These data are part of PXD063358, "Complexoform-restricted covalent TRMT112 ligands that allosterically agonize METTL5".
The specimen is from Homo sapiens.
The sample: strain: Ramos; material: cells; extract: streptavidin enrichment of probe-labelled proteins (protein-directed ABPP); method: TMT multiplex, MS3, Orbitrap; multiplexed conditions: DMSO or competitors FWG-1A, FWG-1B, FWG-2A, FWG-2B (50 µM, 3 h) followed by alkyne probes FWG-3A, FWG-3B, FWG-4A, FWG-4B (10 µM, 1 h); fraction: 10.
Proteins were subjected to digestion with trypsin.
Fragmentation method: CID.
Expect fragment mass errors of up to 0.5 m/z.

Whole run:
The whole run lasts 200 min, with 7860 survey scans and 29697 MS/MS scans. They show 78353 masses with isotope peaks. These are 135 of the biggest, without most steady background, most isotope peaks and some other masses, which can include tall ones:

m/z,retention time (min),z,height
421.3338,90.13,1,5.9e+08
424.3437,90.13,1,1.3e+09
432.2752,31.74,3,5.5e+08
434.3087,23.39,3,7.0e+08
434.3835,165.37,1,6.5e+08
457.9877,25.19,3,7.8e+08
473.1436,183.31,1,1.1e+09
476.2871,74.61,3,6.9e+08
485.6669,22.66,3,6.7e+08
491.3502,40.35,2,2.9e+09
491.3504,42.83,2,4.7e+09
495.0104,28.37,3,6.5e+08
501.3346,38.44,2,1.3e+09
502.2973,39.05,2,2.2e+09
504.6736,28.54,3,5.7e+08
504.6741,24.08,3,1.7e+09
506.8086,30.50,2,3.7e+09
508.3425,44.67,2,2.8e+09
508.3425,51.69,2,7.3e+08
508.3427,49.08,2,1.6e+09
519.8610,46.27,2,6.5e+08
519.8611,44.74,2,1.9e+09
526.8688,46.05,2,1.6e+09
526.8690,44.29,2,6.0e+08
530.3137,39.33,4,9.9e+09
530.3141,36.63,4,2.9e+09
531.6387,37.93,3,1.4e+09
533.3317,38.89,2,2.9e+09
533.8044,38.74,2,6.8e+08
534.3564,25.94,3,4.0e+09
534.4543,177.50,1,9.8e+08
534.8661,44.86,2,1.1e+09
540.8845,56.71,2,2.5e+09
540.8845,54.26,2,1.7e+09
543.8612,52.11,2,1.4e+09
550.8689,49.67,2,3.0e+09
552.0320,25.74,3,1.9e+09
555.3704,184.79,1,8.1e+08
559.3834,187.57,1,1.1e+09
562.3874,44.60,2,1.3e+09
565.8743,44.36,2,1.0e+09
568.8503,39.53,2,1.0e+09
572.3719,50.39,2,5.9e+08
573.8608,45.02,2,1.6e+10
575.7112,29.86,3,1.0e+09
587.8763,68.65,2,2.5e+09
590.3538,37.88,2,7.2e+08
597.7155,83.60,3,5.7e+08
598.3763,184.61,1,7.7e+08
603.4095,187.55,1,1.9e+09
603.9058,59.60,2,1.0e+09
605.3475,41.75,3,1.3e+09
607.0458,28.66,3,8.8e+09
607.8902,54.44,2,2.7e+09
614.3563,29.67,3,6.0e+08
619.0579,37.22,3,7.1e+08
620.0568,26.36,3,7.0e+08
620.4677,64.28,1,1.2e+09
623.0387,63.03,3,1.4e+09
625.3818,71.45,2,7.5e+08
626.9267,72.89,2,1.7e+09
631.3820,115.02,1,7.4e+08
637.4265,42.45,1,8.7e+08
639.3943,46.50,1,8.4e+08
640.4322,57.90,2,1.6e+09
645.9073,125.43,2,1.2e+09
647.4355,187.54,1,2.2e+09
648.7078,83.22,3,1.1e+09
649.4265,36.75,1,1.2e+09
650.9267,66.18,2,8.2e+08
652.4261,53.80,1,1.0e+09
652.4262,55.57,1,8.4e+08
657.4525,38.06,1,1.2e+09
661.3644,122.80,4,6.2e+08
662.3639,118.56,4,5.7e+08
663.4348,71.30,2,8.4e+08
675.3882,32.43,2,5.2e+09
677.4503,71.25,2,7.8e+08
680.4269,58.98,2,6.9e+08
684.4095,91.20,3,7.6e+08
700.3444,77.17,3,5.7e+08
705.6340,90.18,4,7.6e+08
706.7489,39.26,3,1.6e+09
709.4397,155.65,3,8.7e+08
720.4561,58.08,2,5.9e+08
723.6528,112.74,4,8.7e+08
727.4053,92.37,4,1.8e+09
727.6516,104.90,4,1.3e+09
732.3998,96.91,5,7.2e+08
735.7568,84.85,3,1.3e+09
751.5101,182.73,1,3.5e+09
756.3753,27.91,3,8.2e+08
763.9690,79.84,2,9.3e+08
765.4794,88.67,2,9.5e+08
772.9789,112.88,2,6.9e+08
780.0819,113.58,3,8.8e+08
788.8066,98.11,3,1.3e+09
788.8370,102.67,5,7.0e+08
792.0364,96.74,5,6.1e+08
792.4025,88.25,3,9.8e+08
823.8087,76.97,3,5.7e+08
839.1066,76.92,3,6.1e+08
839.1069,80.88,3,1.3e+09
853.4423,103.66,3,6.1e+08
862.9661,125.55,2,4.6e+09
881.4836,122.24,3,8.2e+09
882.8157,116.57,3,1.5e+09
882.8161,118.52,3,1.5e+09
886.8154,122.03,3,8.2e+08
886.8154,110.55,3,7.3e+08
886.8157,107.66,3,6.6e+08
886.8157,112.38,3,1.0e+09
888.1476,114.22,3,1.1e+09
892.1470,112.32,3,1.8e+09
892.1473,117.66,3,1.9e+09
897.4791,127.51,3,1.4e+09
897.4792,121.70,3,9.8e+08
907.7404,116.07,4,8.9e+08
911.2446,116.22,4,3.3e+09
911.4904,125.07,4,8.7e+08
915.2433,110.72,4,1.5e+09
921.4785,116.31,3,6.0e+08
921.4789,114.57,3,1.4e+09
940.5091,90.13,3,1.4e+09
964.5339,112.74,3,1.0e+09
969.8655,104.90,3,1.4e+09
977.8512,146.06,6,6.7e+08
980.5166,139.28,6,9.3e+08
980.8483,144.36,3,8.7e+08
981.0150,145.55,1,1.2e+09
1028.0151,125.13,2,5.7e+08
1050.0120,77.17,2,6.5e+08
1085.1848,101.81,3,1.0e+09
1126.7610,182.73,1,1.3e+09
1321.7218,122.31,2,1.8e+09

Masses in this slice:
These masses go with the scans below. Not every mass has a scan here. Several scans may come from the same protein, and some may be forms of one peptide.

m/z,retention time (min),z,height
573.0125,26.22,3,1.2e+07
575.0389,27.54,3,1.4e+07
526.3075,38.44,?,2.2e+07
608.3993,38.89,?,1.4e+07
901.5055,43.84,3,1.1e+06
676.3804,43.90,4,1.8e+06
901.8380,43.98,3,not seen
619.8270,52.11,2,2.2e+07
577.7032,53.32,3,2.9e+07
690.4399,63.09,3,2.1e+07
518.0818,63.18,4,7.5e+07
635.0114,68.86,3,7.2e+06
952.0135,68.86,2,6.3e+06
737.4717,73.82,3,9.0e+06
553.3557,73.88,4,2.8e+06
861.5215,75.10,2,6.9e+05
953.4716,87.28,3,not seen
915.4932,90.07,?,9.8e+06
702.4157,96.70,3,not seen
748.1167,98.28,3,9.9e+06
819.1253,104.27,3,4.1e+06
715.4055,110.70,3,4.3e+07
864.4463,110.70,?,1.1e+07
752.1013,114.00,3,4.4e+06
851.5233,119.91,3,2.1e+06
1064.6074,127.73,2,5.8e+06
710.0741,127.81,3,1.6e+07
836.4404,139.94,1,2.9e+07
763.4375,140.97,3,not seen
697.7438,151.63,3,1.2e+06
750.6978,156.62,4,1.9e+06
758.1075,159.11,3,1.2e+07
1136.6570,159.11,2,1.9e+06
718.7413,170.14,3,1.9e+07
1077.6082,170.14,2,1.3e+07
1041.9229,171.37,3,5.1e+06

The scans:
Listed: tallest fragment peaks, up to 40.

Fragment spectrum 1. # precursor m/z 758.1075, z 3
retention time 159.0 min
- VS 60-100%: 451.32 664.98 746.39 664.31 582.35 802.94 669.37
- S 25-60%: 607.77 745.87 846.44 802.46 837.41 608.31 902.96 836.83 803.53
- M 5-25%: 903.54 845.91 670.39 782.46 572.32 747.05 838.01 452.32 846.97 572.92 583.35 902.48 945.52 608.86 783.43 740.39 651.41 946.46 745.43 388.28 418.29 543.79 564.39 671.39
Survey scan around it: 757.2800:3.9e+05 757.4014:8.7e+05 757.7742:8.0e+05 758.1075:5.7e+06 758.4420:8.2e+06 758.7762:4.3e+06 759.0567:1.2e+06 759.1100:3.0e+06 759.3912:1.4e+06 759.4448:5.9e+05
Peak labels: y_1 +K(+304.21) (451.32), y_2 +M (582.35), y_3 +S (669.37), y_4 +L (782.46), y_5 +Y (945.52), b_1 +(+304.21)-L (418.29), b_4 +PET (745.43), b_7(2+) +IDL (543.79), b_8(2+) +G (572.32), b_9(2+) +A (607.77), b_10(2+) +L (664.31), b_11(2+) +Y (746.39), b_12(2+) +L (802.94), b_13(2+) +S (846.44), y_2-H2O (564.39), y_3-H2O (651.41), b_14-H2O(2+) (902.48), y_1+i (452.32), y_2+i (583.35), y_3+i (670.39), y_4+i (783.43), y_5+i (946.46)
Top hit: (+304.21)-LPETIDLGALYLSMK(+304.21)
Probability: 0.99
Close rivals: none close
Protein: Pleckstrin (PLEK, P08567)

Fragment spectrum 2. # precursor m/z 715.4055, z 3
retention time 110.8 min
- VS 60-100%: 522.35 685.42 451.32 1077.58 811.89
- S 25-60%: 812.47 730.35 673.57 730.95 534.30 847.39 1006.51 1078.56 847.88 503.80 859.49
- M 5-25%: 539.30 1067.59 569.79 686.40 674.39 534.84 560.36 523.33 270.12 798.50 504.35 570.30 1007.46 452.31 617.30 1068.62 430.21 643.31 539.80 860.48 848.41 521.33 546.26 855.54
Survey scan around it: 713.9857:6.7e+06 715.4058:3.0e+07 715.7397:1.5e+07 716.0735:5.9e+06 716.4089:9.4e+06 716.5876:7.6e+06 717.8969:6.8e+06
Peak labels: y_1 +K(+304.21) (451.32), y_2 +A (522.35), y_3 +Y (685.42), y_4 +L (798.50), y_5 +G (855.54), y_7 +PD (1067.59), y_7(2+) (534.30), y_8(2+) +A (569.79), y_9(2+) +M(+15.99) (643.31), b_3 +(+304.21)-GVV (560.36), b_5 +LW (859.49), b_5(2+) (430.21), b_6 +M(+15.99) (1006.51), b_6(2+) (503.80), b_7 +A (1077.58), b_7(2+) (539.30), b_11(2+) (730.35), b_12(2+) +Y (811.89), b_13(2+) +A (847.39), y_2-H2O (504.35), b_4 or b_10(2+) (673.57), y_1+i (452.31), y_2+i (523.33), y_3+i (686.40), b_5+i (860.48), b_6+i (1007.46), y_7+i (1068.62), b_7+i (1078.56)
Top hit: (+304.21)-GVVLWM(+15.99)APDGLYAK(+304.21)
Probability: 0.99
Close rivals: none close
Protein: Interferon regulatory factor 4 (IRF4, Q15306)

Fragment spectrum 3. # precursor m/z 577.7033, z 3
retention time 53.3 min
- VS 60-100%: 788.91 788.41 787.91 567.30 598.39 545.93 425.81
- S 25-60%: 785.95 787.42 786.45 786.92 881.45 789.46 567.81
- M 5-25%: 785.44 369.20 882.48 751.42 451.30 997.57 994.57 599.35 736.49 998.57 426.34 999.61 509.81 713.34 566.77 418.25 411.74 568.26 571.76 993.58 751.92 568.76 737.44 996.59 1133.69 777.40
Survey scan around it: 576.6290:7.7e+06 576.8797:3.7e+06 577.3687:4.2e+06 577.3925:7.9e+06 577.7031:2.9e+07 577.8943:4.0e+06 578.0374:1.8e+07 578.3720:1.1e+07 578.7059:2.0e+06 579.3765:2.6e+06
Peak labels: y_1 +K(+304.21) (451.30), y_2 +F (598.39), y_3 +D (713.34), y_5 +PA (881.45), y_6 +L (994.57), b_1(2+) +(+304.21)-K(+304.21) (369.20), b_2(2+) +L (425.81), b_4(2+) +PA (509.81), b_5 +D (1133.69), b_5(2+) (567.30), prec-H2O(3+) (571.76), y_2+i (599.35), y_5+i (882.48)
Top hit: (+304.21)-K(+304.21)LPADFK(+304.21)
Probability: 0.99
Close rivals: none close
Protein: Nuclear GTPase SLIP-GC (NUGGC, Q68CJ6)

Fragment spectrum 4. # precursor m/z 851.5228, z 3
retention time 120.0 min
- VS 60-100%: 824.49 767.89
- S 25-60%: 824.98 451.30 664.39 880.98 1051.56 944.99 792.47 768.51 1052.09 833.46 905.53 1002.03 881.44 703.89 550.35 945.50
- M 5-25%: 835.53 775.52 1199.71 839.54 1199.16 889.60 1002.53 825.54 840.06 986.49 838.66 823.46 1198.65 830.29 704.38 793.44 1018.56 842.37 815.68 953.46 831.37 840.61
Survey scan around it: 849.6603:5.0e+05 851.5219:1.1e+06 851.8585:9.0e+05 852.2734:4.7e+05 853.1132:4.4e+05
Peak labels: y_1 +K(+304.21) (451.30), y_2 +V (550.35), y_3 +N (664.39), y_4 +Q (792.47), y_5 +L (905.53), y_6 +L (1018.56), b_7(2+) (703.89), b_8(2+) +Q (767.89), b_9(2+) +L (824.49), b_10(2+) +L (880.98), b_11(2+) +Q (944.99), b_12(2+) +N (1002.03), b_13(2+) +V (1051.56), y_4-NH3 (775.52), b_9-H2O(2+) (815.68), y_4+i (793.44)
Top hit: (+304.21)-K(+304.21)ELEGLQQLLQNVK(+304.21)
Probability: 0.99
Close rivals: none close
Protein: Golgin subfamily A member 3 (GOLGA3, Q08378)

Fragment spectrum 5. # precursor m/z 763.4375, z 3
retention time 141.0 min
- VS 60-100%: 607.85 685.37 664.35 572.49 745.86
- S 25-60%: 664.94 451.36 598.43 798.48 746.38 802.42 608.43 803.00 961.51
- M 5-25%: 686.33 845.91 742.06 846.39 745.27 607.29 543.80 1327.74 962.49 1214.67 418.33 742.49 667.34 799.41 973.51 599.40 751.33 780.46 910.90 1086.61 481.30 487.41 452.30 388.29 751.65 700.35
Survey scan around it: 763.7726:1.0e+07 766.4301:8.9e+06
Compared with scan 1, this peptide measures about 15.99 Da heavier. Shared peaks include scan 1's b_1, b_7(2+), b_8(2+), b_9(2+), b_10(2+) and y_1. Moved by the same mass: that scan's y_2 to 598.43, y_3 to 685.37, y_4 to 798.48, y_5 to 961.51.
Peak labels: y_1 +K(+304.21) (451.36), y_2 +M(+15.99) (598.43), y_3 +S (685.37), y_4 +L (798.48), y_5 +Y (961.51), y_5(2+) (481.30), b_1 +(+304.21)-L (418.33), b_6 (973.51), b_7 +L (1086.61), b_7(2+) (543.80), b_8(2+) +G (572.49), b_9 +A (1214.67), b_9(2+) (607.85), b_10 +L (1327.74), b_10(2+) (664.35), b_11(2+) +Y (745.86), b_12(2+) +L (802.42), b_13(2+) +S (845.91), y_3-H2O (667.34), y_4-H2O (780.46), y_1+i (452.30), y_2+i (599.40), y_3+i (686.33), y_4+i (799.41), y_5+i (962.49)
Top hit: (+304.21)-LPETIDLGALYLSM(+15.99)K(+304.21)
Probability: 0.99
Close rivals: none close
Protein: Pleckstrin (PLEK, P08567)

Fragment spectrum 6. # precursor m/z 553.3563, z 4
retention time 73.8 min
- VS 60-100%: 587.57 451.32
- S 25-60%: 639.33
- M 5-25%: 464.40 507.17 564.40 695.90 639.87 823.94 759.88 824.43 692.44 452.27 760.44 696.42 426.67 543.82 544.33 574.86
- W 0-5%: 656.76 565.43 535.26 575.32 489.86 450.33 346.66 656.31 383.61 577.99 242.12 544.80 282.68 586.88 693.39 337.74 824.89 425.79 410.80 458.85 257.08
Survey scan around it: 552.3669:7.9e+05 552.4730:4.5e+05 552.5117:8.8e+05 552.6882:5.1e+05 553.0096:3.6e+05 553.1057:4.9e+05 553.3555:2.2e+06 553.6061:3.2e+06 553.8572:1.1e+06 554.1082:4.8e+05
Peak labels: y_1 +K(+304.21) (451.32), y_2 +I (564.40), y_2(2+) (282.68), y_3 +Q (692.44), y_4(2+) +Q (410.80), b_2(2+) +(+304.21)-K(+304.21)I (425.79), b_3(2+) +Q (489.86), b_5(2+) +GL (574.86), b_6(2+) +E (639.33), b_7(2+) +L (695.90), b_8(2+) +Q (759.88), b_9(2+) +Q (823.94), y_1+i (452.27), y_2+i (565.43), y_3+i (693.39)
Top hit: (+304.21)-K(+304.21)IQGLELQQIK(+304.21)
Probability: 0.99
Close rivals: none close
Protein: PX domain-containing protein kinase-like protein (PXK, Q7Z7A4)

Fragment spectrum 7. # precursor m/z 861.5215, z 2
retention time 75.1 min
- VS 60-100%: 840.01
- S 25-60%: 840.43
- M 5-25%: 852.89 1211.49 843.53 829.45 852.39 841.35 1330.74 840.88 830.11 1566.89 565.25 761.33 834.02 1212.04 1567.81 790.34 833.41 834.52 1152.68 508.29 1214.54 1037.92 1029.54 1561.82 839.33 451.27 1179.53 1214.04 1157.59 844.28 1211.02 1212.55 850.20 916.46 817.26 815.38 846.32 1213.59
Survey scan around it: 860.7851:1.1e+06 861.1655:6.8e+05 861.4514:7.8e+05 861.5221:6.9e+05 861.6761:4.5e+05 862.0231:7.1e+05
Peak labels: y_1 +K(+304.21) (451.27), y_2 +N (565.25), y_9 (1330.74), b_6 (916.46), b_7 +L (1029.54), b_8 +Q (1157.59), prec-H2O(2+) (852.39)
Top hit: (+304.21)-SPSLNLLQNK(+304.21)
Probability: 0.90
Close rivals: none close
Protein: Receptor-interacting serine/threonine-protein kinase 2 (RIPK2, O43353)

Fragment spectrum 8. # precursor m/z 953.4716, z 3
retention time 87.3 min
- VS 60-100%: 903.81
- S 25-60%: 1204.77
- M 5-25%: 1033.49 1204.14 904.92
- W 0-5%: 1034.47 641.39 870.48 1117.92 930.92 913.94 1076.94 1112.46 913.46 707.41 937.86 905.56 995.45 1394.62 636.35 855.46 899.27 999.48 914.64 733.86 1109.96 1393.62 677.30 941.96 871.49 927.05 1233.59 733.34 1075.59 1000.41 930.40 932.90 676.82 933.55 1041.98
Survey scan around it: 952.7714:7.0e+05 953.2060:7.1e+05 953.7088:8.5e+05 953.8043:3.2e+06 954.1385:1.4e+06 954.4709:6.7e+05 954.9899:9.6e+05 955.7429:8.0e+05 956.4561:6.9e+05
Peak labels: y_5 (636.35), y_6 +A (707.41), y_7 +Y (870.48), y_8 +Y (1033.49), y_10 +TV (1233.59), y_11 +C(+57.02) (1393.62), b_3 +(+304.21)-HAQ (641.39), b_6 +PTC(+57.02) (999.48), b_11(2+) (733.34), b_14(2+) +C(+57.02)TV (913.46), y_7+i (871.49), b_6+i (1000.41), y_8+i (1034.47)
Top hit: (+304.21)-HAQPTC(+57.02)PGAQLC(+57.02)TVYYASLNFR
Probability: 0.90
Close rivals: none close
Protein: Fatty acid synthase (FASN, P49327)

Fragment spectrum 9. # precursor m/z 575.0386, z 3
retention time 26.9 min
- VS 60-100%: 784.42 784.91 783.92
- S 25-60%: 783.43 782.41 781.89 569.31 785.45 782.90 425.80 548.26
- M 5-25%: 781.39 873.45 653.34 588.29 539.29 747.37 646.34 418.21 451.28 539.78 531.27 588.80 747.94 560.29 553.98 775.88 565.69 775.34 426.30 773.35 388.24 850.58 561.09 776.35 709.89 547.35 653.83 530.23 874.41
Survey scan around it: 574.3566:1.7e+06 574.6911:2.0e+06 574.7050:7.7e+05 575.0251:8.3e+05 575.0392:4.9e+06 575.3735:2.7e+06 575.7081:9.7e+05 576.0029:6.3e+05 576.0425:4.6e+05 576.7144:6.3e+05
Peak labels: y_1 +K(+304.21) (451.28), y_2 +P (548.26), y_5 +PNN (873.45), y_6(2+) +K(+304.21) (653.34), b_1 +(+304.21)-I (418.21), b_2 +K(+304.21) (850.58), b_2(2+) (425.80), b_5(2+) +PNN (588.29), y_2-H2O (530.23), b_4(2+) or y_2-NH3 (531.27), prec-H2O(3+) (569.31), y_5+i (874.41)
Top hit: (+304.21)-IK(+304.21)PNNPK(+304.21)
Probability: 0.99
Close rivals: none close
Protein: DNA polymerase kappa (POLK, Q9UBT6)

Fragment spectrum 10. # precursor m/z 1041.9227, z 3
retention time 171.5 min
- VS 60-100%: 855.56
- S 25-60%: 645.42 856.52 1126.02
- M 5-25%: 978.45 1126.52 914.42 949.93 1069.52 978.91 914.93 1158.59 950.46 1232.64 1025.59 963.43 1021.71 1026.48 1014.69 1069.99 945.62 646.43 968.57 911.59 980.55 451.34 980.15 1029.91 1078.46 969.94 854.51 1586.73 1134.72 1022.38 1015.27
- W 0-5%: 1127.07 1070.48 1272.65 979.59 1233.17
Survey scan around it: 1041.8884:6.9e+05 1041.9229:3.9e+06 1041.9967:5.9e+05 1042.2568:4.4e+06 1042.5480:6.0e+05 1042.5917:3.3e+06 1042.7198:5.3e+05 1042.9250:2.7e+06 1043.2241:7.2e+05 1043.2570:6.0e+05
Peak labels: y_1 +K(+304.21) (451.34), y_3 +PP (645.42), y_5 +PL (855.56), y_6 +L (968.57), b_7 (1158.59), b_8 +N (1272.65), b_11 +NSL (1586.73), b_13(2+) +QI (914.93), b_14(2+) +A (949.93), b_15(2+) +G (978.45), b_17(2+) +LS (1078.46), b_17-H2O(2+) (1069.52), b_18-H2O(2+) (1126.02), y_3+i (646.43), y_5+i (856.52)
Top hit: (+304.21)-YSDFDLLNNSLQIAGLSLPLPPK(+304.21)
Probability: 0.90
Close rivals: none close
Protein: PX domain-containing protein kinase-like protein (PXK, Q7Z7A4)

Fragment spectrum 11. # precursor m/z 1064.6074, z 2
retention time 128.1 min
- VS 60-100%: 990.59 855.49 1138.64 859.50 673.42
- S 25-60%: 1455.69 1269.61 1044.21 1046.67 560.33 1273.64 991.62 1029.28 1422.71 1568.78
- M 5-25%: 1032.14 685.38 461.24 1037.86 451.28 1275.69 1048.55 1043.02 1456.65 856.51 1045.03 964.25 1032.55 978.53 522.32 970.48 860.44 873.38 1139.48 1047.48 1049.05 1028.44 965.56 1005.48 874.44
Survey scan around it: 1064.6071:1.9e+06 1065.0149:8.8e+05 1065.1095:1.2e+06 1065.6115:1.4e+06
Against scan 2, this peptide measures about 15.99 Da lighter. The peaks in common include that scan's b_3, b_5, y_1, y_2, y_3 and y_5. Moved by the same mass: that scan's b_6 to 990.59.
Peak labels: y_1 +K(+304.21) (451.28), y_2 +A (522.32), y_3 +Y (685.38), y_5 +GL (855.49), y_6 +D (970.48), y_8 +AP (1138.64), y_9 +M (1269.61), y_10 +W (1455.69), y_11 +L (1568.78), b_2 +(+304.21)-GV (461.24), b_3 +V (560.33), b_4 +L (673.42), b_5 +W (859.50), b_6 +M (990.59), b_9 +APD (1273.64), y_5+i (856.51), b_5+i (860.44), b_6+i (991.62), y_8+i (1139.48), y_10+i (1456.65)
Top hit: (+304.21)-GVVLWMAPDGLYAK(+304.21)
Probability: 0.98
Close rivals: none close
Protein: Interferon regulatory factor 4 (IRF4, Q15306)

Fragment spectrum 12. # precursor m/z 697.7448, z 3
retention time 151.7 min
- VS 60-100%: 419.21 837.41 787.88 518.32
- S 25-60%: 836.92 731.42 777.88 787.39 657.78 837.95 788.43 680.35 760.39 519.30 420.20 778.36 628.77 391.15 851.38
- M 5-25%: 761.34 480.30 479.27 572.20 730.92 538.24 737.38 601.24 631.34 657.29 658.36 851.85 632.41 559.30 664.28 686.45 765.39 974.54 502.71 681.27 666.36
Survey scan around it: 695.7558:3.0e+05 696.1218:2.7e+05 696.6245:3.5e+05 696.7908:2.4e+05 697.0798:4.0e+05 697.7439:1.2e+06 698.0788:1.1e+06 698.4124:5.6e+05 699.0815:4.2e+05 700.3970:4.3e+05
Peak labels: y_3 +PFR (419.21), y_4 +V (518.32), y_5 +I (631.34), y_6 +E (760.39), y_8 +TL (974.54), b_4 (737.38), b_8(2+) (559.30), b_11(2+) +TLE (730.92), b_12(2+) +I (787.88), b_13(2+) +V (836.92), b_3 or b_10(2+) (666.36), y_3+i (420.20)
Top hit: (+304.21)-LTM(+15.99)APGLITLEIVPFR
Probability: 0.98
Close rivals: none close
Protein: Bifunctional 3'-phosphoadenosine 5'-phosphosulfate synthase 1 (PAPSS1, O43252)

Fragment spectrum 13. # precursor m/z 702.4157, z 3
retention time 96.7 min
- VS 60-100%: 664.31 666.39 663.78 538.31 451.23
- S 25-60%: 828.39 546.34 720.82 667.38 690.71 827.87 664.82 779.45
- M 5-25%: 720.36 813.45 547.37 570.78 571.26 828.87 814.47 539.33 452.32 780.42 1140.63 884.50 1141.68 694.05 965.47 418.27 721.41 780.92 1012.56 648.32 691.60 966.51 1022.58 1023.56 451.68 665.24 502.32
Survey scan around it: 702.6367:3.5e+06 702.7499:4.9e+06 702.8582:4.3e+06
Peak labels: y_1 +K(+304.21) (451.23), y_2 +S (538.31), y_3 +Q (666.39), y_4 +I (779.45), y_5 +W (965.47), y_11(2+) (780.92), b_1 +(+304.21)-L (418.27), b_2 +Q (546.34), b_5 +PGI (813.45), b_6 +A (884.50), b_7 +Q (1012.56), b_8 +Q (1140.63), b_8(2+) (570.78), b_9(2+) +W (664.31), b_10(2+) +I (720.82), b_12(2+) +QS (828.39), y_3-H2O (648.32), y_2+i (539.33), y_3+i (667.38), y_5+i (966.51), b_8+i (1141.68)
Top hit: (+304.21)-LQPGIAQQWIQSK(+304.21)
Probability: 0.99
Close rivals: none close
Protein: Receptor-interacting serine/threonine-protein kinase 2 (RIPK2, O43353)

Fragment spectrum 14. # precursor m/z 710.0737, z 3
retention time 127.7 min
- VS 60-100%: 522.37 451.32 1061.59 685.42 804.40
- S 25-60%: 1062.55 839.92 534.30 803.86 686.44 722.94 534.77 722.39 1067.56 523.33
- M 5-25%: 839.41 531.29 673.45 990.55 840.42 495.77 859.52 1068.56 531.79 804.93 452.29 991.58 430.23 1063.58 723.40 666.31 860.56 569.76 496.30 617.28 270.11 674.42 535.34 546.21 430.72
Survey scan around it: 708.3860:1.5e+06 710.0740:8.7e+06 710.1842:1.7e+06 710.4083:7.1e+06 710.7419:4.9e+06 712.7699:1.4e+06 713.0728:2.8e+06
The same neutral mass as scan 11, at another charge and at about the same time. Shared peaks include that scan's b_4, b_5, b_6, y_1, y_2 and y_3.
Peak labels: y_1 +K(+304.21) (451.32), y_2 +A (522.37), y_3 +Y (685.42), y_7 (1067.56), y_7(2+) (534.30), y_8(2+) +A (569.76), b_4 (673.45), b_5 +W (859.52), b_5(2+) (430.23), b_6 +M (990.55), b_6(2+) (495.77), b_7 +A (1061.59), b_7(2+) (531.29), b_10(2+) +PDG (666.31), b_11(2+) +L (722.39), b_12(2+) +Y (804.40), b_13(2+) +A (839.92), y_1+i (452.29), y_2+i (523.33), b_4+i (674.42), y_3+i (686.44), b_5+i (860.56), b_6+i (991.58), b_7+i (1062.55), y_7+i (1068.56)
Top hit: (+304.21)-GVVLWMAPDGLYAK(+304.21)
Probability: 0.99
Close rivals: none close
Protein: Interferon regulatory factor 4 (IRF4, Q15306)

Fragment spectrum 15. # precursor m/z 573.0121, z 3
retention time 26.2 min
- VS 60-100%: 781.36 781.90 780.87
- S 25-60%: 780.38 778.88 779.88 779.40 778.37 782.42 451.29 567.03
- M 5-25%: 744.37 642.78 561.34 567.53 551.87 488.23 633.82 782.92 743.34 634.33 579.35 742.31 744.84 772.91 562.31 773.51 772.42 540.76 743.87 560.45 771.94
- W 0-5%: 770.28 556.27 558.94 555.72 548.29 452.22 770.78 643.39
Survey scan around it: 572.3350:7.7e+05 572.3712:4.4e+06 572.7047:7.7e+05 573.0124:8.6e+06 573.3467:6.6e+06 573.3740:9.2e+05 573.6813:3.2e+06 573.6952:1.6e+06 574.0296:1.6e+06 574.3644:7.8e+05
Peak labels: y_1 +K(+304.21) (451.29), y_3 +YQ (742.31), b_2 +(+304.21)-RV (560.45), b_6(2+) (488.23), b_8(2+) +YQ (633.82), y_2 or y_7(2+) (579.35), prec-H2O(3+) (567.03), y_1+i (452.22)
Top hit: (+304.21)-RVLSNTYQK(+304.21)
Probability: 0.90
Close rivals: none close
Protein: Nuclear GTPase SLIP-GC (NUGGC, Q68CJ6)

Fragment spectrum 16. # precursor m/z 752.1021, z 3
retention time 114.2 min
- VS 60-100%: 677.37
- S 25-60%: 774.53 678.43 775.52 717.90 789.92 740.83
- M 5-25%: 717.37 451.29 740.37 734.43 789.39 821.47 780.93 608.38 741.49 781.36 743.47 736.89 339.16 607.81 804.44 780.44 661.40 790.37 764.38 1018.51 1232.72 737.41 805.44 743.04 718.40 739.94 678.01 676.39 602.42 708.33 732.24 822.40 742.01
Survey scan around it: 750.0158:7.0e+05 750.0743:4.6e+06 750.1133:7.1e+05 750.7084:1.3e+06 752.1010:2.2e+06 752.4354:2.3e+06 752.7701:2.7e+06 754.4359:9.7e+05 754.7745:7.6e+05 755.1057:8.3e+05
Peak labels: y_1 +K(+304.21) (451.29), y_3 +PE (677.37), y_3(2+) (339.16), y_4 +S (764.38), y_5 +G (821.47), y_11(2+) (740.83), b_4 (661.40), b_5 +L (774.53), b_7 +PF (1018.51), b_9 +TL (1232.72), b_11(2+) +NS (717.90), b_13(2+) +GS (789.92), y_5-NH3 (804.44), b_9-H2O(2+) (607.81), b_11-H2O(2+) (708.33), b_12-H2O(2+) (736.89), b_13-H2O(2+) (780.44), y_5+i (822.40)
Top hit: (+304.21)-SLGVLPFTLNSGSPEK(+304.21)
Probability: 0.99
Close rivals: none close
Protein: Condensin-2 complex subunit D3 (NCAPD3, P42695)

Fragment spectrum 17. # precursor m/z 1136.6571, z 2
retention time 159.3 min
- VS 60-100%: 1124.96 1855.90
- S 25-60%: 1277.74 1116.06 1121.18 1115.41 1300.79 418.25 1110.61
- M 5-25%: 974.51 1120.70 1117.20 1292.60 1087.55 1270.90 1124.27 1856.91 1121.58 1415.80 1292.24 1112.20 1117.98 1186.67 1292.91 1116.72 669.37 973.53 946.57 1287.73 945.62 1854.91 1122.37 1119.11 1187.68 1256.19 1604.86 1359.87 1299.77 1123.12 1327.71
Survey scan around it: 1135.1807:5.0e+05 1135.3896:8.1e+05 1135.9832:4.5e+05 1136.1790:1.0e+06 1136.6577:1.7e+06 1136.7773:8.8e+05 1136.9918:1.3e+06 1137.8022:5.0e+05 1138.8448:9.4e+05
Same neutral mass as scan 1, at another charge and at about the same time. Recurring here: scan 1's b_1, y_3 and y_5.
Peak labels: y_3 +SMK(+304.21) (669.37), y_5 +YL (945.62), y_8 +GAL (1186.67), y_9 +L (1299.77), y_14 (1854.91), b_1 +(+304.21)-L (418.25), b_6 (973.53), b_10 (1327.71), y_8+i (1187.68)
Top hit: (+304.21)-LPETIDLGALYLSMK(+304.21)
Probability: 0.90
Close rivals: none close
Protein: Pleckstrin (PLEK, P08567)

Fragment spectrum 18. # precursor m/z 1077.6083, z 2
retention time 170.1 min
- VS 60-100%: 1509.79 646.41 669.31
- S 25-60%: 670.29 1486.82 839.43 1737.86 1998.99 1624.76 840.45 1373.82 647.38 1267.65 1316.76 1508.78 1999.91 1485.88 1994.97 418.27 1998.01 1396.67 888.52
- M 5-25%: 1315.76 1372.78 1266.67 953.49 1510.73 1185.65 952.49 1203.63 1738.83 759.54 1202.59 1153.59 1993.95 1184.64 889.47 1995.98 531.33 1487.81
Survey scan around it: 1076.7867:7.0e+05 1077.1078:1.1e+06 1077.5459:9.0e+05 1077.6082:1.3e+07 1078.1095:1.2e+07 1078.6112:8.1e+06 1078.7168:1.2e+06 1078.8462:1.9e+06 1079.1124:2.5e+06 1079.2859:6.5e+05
Peak labels: y_5 (669.31), y_7 +GL (839.43), y_8 +L (952.49), y_11 +NSL (1266.67), y_13 +LE (1508.78), b_1 +(+304.21)-L (418.27), b_2 +L (531.33), b_3 +D (646.41), b_4 +L (759.54), b_5 +E (888.52), b_8 +NSL (1202.59), b_9 +L (1315.76), b_10 +G (1372.78), b_11 +L (1485.88), b_8-H2O (1184.64), b_8-NH3 (1185.65), b_3+i (647.38), b_5+i (889.47)
Top hit: (+304.21)-LLDLENSLLGLPSFYR
Probability: 0.99
Close rivals: none close
Protein: PX domain-containing protein kinase-like protein (PXK, Q7Z7A4)

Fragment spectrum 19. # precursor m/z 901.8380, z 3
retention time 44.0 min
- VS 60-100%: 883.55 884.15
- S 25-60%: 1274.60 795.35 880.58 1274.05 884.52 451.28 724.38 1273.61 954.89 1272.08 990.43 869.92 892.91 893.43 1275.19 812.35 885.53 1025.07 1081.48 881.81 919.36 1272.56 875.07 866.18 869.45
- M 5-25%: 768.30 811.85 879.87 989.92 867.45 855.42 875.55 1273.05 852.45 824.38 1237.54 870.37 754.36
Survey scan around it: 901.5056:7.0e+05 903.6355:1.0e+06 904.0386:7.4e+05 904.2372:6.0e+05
Peak labels: y_1 +K(+304.21) (451.28), y_3 +C(+57.02)L (724.38), y_4 +A (795.35), y_7 +SQA (1081.48), b_2 +(+304.21)-K(+304.21)S (824.38), b_12(2+) (768.30), b_13(2+) +S (811.85), b_14(2+) +S (855.42), b_15(2+) +Q (919.36), b_16(2+) +A (954.89), b_17(2+) +A (990.43), a_3 (893.43)
Top hit: (+304.21)-K(+304.21)SPLGGGGGSGASSQAAC(+57.02)LK(+304.21) at M+1
Probability: 0.70
Close rivals: none close
Protein: Male-specific lethal 1 homolog (MSL1, Q68DK7), if the peptide is right

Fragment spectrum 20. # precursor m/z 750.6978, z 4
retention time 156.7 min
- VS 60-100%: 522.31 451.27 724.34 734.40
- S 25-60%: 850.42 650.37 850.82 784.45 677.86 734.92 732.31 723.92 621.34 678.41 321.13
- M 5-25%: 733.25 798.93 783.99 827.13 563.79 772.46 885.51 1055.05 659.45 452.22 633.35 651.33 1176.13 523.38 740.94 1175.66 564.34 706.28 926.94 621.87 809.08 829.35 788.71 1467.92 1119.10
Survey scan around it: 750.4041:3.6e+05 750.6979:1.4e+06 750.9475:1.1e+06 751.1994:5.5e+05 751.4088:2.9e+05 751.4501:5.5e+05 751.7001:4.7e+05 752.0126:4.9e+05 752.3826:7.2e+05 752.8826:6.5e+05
Peak labels: y_1 +K(+304.21) (451.27), y_2 +A (522.31), y_3 +Q (650.37), b_3 +(+304.21)-QIL (659.45), b_4 +L (772.46), b_5 +L (885.51), b_7(2+) +QL (563.79), b_8(2+) +D (621.34), b_9(2+) +L (677.86), b_10 +I (1467.92), b_10(2+) (734.40), b_11(2+) +E (798.93), b_13(2+) +QQ (926.94), b_15(2+) +QQ (1055.05), b_16(2+) +Q (1119.10), b_17(2+) +L (1176.13), y_3-NH3 (633.35), y_1+i (452.22), y_2+i (523.38), y_3+i (651.33)
Top hit: (+304.21)-QILLLQLDLIEQQQQQLQAK(+304.21)
Probability: 0.90
Close rivals: none close
Protein: Male-specific lethal 1 homolog (MSL1, Q68DK7)

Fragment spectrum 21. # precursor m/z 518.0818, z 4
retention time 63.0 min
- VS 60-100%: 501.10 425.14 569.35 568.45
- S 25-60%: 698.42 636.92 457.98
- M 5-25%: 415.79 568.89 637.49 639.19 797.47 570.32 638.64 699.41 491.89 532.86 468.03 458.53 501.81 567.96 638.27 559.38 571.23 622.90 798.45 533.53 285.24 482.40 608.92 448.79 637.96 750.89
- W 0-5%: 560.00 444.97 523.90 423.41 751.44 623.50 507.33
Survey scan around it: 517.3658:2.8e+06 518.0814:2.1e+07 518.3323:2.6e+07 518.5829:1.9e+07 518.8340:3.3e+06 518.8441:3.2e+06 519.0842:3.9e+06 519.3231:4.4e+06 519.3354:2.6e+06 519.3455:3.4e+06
Peak labels: y_5 (569.35), y_5(2+) (285.24), y_6 +E (698.42), y_7 +V (797.47), y_8(2+) +H (468.03), b_3(2+) +(+304.21)-K(+304.21)LI (482.40), b_4(2+) +T (532.86), b_5(2+) +A (568.45), b_6(2+) +H (636.92), b_6(3+) (425.14), b_8(2+) +VE (750.89), b_8(3+) (501.10), y_5+i (570.32), y_6+i (699.41), y_7+i (798.45)
Top hit: (+304.21)-K(+304.21)LITAHVEPLLAR
Probability: 0.99
Close rivals: none close
Protein: Interferon regulatory factor 4 (IRF4, Q15306)

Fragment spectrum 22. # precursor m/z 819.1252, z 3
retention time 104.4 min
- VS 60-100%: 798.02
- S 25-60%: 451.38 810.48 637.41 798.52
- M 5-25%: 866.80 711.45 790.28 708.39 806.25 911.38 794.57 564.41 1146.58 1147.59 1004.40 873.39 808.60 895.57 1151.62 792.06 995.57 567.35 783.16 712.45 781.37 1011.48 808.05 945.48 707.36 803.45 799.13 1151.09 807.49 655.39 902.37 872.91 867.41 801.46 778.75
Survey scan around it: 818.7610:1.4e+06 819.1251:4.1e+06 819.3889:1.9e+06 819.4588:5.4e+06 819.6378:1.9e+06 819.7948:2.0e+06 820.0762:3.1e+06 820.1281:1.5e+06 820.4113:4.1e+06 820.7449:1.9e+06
Peak labels: y_1 +K(+304.21) (451.38), y_2 +L (564.41), y_3 +F (711.45), y_5 +AI (895.57), y_9(2+) (655.39), b_2 +(+304.21)-FD (567.35), b_7 (1146.58), b_10(2+) +PLG (707.36), b_13(2+) +M(+15.99)AI (872.91), b_11(2+) or y_11(2+) (781.37), y_3+i (712.45)
Top hit: (+304.21)-FDLSQNHPLGM(+15.99)AIFLK(+304.21)
Probability: 0.99
Close rivals: none close
Protein: Fatty acid synthase (FASN, P49327)

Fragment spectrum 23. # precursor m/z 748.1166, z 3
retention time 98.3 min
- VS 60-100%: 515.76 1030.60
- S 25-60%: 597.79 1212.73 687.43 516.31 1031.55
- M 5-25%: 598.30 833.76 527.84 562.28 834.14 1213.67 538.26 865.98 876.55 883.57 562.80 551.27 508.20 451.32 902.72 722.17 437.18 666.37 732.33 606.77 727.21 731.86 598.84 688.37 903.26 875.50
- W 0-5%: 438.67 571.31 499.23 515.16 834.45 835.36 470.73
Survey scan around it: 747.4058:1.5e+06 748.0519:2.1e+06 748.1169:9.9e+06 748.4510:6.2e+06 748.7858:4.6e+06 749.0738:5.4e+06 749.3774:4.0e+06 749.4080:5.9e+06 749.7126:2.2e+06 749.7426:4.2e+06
Peak labels: y_1 +K(+304.21) (451.32), y_2 +S (538.26), y_3 +Q (666.37), y_5 +PL (876.55), y_5(2+) (438.67), y_7 +PG (1030.60), y_7(2+) (515.76), y_8(2+) +A (551.27), b_4 (687.43), b_6 +PV (883.57), b_9(2+) +GGG (527.84), b_10(2+) +S (571.31), b_11 +A (1212.73), b_11(2+) (606.77), b_14(2+) +PGP (732.33), y_16-H2O(2+) (875.50), b_10-H2O(2+) (562.28), b_11-H2O(2+) (597.79), b_4+i (688.37), y_7+i (1031.55), b_11+i (1213.67)
Top hit: (+304.21)-GLVLPVGGGSAPGPLQSK(+304.21)
Probability: 0.99
Close rivals: none close
Protein: Mediator of RNA polymerase II transcription subunit 25 (MED25, Q71SY5)

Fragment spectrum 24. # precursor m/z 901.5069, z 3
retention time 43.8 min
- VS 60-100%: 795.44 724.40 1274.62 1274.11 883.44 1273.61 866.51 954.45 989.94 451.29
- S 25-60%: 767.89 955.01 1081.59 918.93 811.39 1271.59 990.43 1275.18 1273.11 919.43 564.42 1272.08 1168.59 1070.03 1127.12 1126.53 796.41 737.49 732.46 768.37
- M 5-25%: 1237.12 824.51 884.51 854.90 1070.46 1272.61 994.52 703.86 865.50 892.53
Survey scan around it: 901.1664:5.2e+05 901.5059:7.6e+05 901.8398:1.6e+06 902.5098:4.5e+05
Peak labels: y_1 +K(+304.21) (451.29), y_2 +L (564.42), y_3 +C(+57.02) (724.40), y_4 +A (795.44), y_5 +A (866.51), y_6 +Q (994.52), y_7 +S (1081.59), y_8 +S (1168.59), b_1 +(+304.21)-K(+304.21) (737.49), b_2 +S (824.51), b_10(2+) (703.86), b_11(2+) +G (732.46), b_12(2+) +A (767.89), b_13(2+) +S (811.39), b_14(2+) +S (854.90), b_15(2+) +Q (918.93), b_16(2+) +A (954.45), b_17(2+) +A (989.94), b_18(2+) +C(+57.02) (1070.03), b_19(2+) +L (1126.53), y_4+i (796.41)
Top hit: (+304.21)-K(+304.21)SPLGGGGGSGASSQAAC(+57.02)LK(+304.21)
Probability: 0.99
Close rivals: none close
Protein: Male-specific lethal 1 homolog (MSL1, Q68DK7)

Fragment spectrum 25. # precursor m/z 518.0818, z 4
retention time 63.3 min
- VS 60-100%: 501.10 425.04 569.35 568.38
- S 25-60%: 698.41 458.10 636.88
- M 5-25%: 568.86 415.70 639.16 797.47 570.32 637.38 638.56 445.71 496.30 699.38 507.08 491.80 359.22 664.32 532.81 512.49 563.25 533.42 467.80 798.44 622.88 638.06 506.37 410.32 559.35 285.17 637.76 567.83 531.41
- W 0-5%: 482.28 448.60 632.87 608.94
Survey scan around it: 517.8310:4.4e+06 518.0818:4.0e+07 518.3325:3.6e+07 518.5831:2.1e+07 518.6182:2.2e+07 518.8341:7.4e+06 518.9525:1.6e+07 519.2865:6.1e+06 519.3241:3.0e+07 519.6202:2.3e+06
Same precursor as scan 21 and at about the same time. The peaks in common include that scan's b_6(2+), b_6(3+), b_8(3+), y_5, y_5(2+), y_6, y_7 and y_8(2+).
Peak labels: y_3 +LAR (359.22), y_5 +PL (569.35), y_5(2+) (285.17), y_6 +E (698.41), y_7 +V (797.47), y_8(2+) +H (467.80), b_3(2+) +(+304.21)-K(+304.21)LI (482.28), b_4(2+) +T (532.81), b_5(2+) +A (568.38), b_6(2+) +H (636.88), b_6(3+) (425.04), b_7(3+) +V (458.10), b_8(3+) +E (501.10), y_5+i (570.32), y_6+i (699.38), y_7+i (798.44)
Top hit: (+304.21)-K(+304.21)LITAHVEPLLAR
Probability: 0.99
Close rivals: none close
Protein: Interferon regulatory factor 4 (IRF4, Q15306)

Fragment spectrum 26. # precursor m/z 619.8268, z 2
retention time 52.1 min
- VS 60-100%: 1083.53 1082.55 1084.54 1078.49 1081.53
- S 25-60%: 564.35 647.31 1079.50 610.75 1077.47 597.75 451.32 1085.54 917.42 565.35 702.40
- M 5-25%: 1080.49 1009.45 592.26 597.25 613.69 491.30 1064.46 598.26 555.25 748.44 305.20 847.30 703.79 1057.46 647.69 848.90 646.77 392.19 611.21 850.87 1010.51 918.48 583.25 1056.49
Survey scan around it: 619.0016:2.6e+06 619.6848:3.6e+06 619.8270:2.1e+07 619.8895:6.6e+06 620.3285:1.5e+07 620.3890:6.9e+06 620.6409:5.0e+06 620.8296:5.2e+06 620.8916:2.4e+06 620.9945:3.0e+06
Peak labels: y_6 (847.30), b_1 +(+304.21)-S (392.19), b_2 +Y (555.25), b_3 +F (702.40), b_5 +SQ (917.42), b_6 +F (1064.46), y_2-NH3 (305.20), prec-H2O(2+) (610.75), b_5+i (918.48)
Top hit: (+304.21)-SYFSQFR
Probability: 0.90
Close rivals: none close
Protein: PX domain-containing protein kinase-like protein (PXK, Q7Z7A4) (or a close relative)

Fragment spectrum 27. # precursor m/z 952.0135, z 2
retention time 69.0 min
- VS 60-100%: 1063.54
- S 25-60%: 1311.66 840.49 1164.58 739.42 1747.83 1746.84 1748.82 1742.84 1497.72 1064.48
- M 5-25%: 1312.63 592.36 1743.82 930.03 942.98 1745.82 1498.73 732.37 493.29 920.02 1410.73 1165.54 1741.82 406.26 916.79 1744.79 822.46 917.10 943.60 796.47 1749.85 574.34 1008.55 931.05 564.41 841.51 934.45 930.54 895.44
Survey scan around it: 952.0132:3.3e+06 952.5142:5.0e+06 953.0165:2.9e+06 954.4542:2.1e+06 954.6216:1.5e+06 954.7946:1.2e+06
Peak labels: y_7 (732.37), y_8 +Y (895.44), y_10 +PA (1063.54), y_11 +T (1164.58), y_12 +F (1311.66), y_13 +V (1410.73), y_14 +S (1497.72), b_1 +(+304.21)-T (406.26), b_2 +S (493.29), b_3 +V (592.36), b_4 +F (739.42), b_5 +T (840.49), b_7 +PA (1008.55), b_3-H2O (574.34), b_5-H2O (822.46), a_3 (564.41), prec-H2O(2+) (942.98), b_5+i (841.51), y_10+i (1064.48), y_11+i (1165.54), y_12+i (1312.63), y_14+i (1498.73)
Top hit: (+304.21)-TSVFTPAYGSVTNVR
Probability: 0.99
Close rivals: none close
Protein: Ras association domain-containing protein 2 (RASSF2, P50749) (or a close relative)

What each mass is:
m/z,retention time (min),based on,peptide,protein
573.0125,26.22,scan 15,(+304.21)-RVLSNTYQK(+304.21),NUGGC
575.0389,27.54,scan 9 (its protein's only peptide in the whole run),(+304.21)-IK(+304.21)PNNPK(+304.21),POLK (rests on one peptide)
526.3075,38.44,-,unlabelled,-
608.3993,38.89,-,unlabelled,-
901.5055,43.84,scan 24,(+304.21)-K(+304.21)SPLGGGGGSGASSQAAC(+57.02)LK(+304.21),MSL1
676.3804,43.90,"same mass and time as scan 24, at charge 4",(+304.21)-K(+304.21)SPLGGGGGSGASSQAAC(+57.02)LK(+304.21),MSL1
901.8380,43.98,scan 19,(+304.21)-K(+304.21)SPLGGGGGSGASSQAAC(+57.02)LK(+304.21) at M+1 (uncertain),"MSL1, if the peptide is right"
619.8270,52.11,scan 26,(+304.21)-SYFSQFR,PXK (or a close relative)
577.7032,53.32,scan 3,(+304.21)-K(+304.21)LPADFK(+304.21),NUGGC
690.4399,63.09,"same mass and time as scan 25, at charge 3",(+304.21)-K(+304.21)LITAHVEPLLAR,IRF4
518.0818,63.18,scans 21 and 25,(+304.21)-K(+304.21)LITAHVEPLLAR,IRF4
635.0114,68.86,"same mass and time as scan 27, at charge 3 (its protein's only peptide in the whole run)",(+304.21)-TSVFTPAYGSVTNVR,RASSF2 (or a close relative) (rests on one peptide)
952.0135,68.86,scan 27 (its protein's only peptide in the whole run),(+304.21)-TSVFTPAYGSVTNVR,RASSF2 (or a close relative) (rests on one peptide)
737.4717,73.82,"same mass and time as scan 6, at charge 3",(+304.21)-K(+304.21)IQGLELQQIK(+304.21),PXK
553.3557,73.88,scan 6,(+304.21)-K(+304.21)IQGLELQQIK(+304.21),PXK
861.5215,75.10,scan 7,(+304.21)-SPSLNLLQNK(+304.21),RIPK2
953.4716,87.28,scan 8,(+304.21)-HAQPTC(+57.02)PGAQLC(+57.02)TVYYASLNFR,FASN
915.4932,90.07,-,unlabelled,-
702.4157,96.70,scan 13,(+304.21)-LQPGIAQQWIQSK(+304.21),RIPK2
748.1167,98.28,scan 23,(+304.21)-GLVLPVGGGSAPGPLQSK(+304.21),MED25
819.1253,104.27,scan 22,(+304.21)-FDLSQNHPLGM(+15.99)AIFLK(+304.21),FASN
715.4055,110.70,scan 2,(+304.21)-GVVLWM(+15.99)APDGLYAK(+304.21),IRF4
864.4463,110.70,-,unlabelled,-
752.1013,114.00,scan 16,(+304.21)-SLGVLPFTLNSGSPEK(+304.21),NCAPD3
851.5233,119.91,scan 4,(+304.21)-K(+304.21)ELEGLQQLLQNVK(+304.21),GOLGA3
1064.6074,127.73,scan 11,(+304.21)-GVVLWMAPDGLYAK(+304.21),IRF4
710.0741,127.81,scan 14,(+304.21)-GVVLWMAPDGLYAK(+304.21),IRF4
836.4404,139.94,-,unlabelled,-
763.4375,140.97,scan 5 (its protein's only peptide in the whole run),(+304.21)-LPETIDLGALYLSM(+15.99)K(+304.21),PLEK (rests on one peptide)
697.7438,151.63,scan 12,(+304.21)-LTM(+15.99)APGLITLEIVPFR,PAPSS1
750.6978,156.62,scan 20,(+304.21)-QILLLQLDLIEQQQQQLQAK(+304.21),MSL1
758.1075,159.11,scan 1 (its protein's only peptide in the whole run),(+304.21)-LPETIDLGALYLSMK(+304.21),PLEK (rests on one peptide)
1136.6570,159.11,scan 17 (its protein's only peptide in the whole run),(+304.21)-LPETIDLGALYLSMK(+304.21),PLEK (rests on one peptide)
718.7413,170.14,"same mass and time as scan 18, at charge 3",(+304.21)-LLDLENSLLGLPSFYR,PXK
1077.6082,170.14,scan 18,(+304.21)-LLDLENSLLGLPSFYR,PXK
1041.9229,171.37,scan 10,(+304.21)-YSDFDLLNNSLQIAGLSLPLPPK(+304.21),PXK

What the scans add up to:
- Scans 2, 11, 14, 21 and 25: 2 peptides of Interferon regulatory factor 4 (IRF4, Q15306). These scans cover residues 314-327 and 399-411 of its 451 residues.
- Scans 3 and 15: 2 peptides of Nuclear GTPase SLIP-GC (NUGGC, Q68CJ6). These scans cover residues 59-67 and 404-410 of its 796 residues.
- Scans 6, 10, 18 and 26: 4 peptides of PX domain-containing protein kinase-like protein (PXK, Q7Z7A4). These scans cover residues 56-78, 256-266 and 303-325 of its 578 residues. 1 of the peptides could also come from a close relative.
- Scans 7 and 13: 2 peptides of Receptor-interacting serine/threonine-protein kinase 2 (RIPK2, O43353). These scans cover residues 431-443 and 529-538 of its 540 residues.
- Scans 8 and 22: 2 peptides of Fatty acid synthase (FASN, P49327). These scans cover residues 1553-1574 and 1772-1787 of its 2511 residues.
- Scans 20 and 24: 2 peptides of Male-specific lethal 1 homolog (MSL1, Q68DK7). These scans cover residues 204-243 of its 614 residues. Scan 19 may belong here too.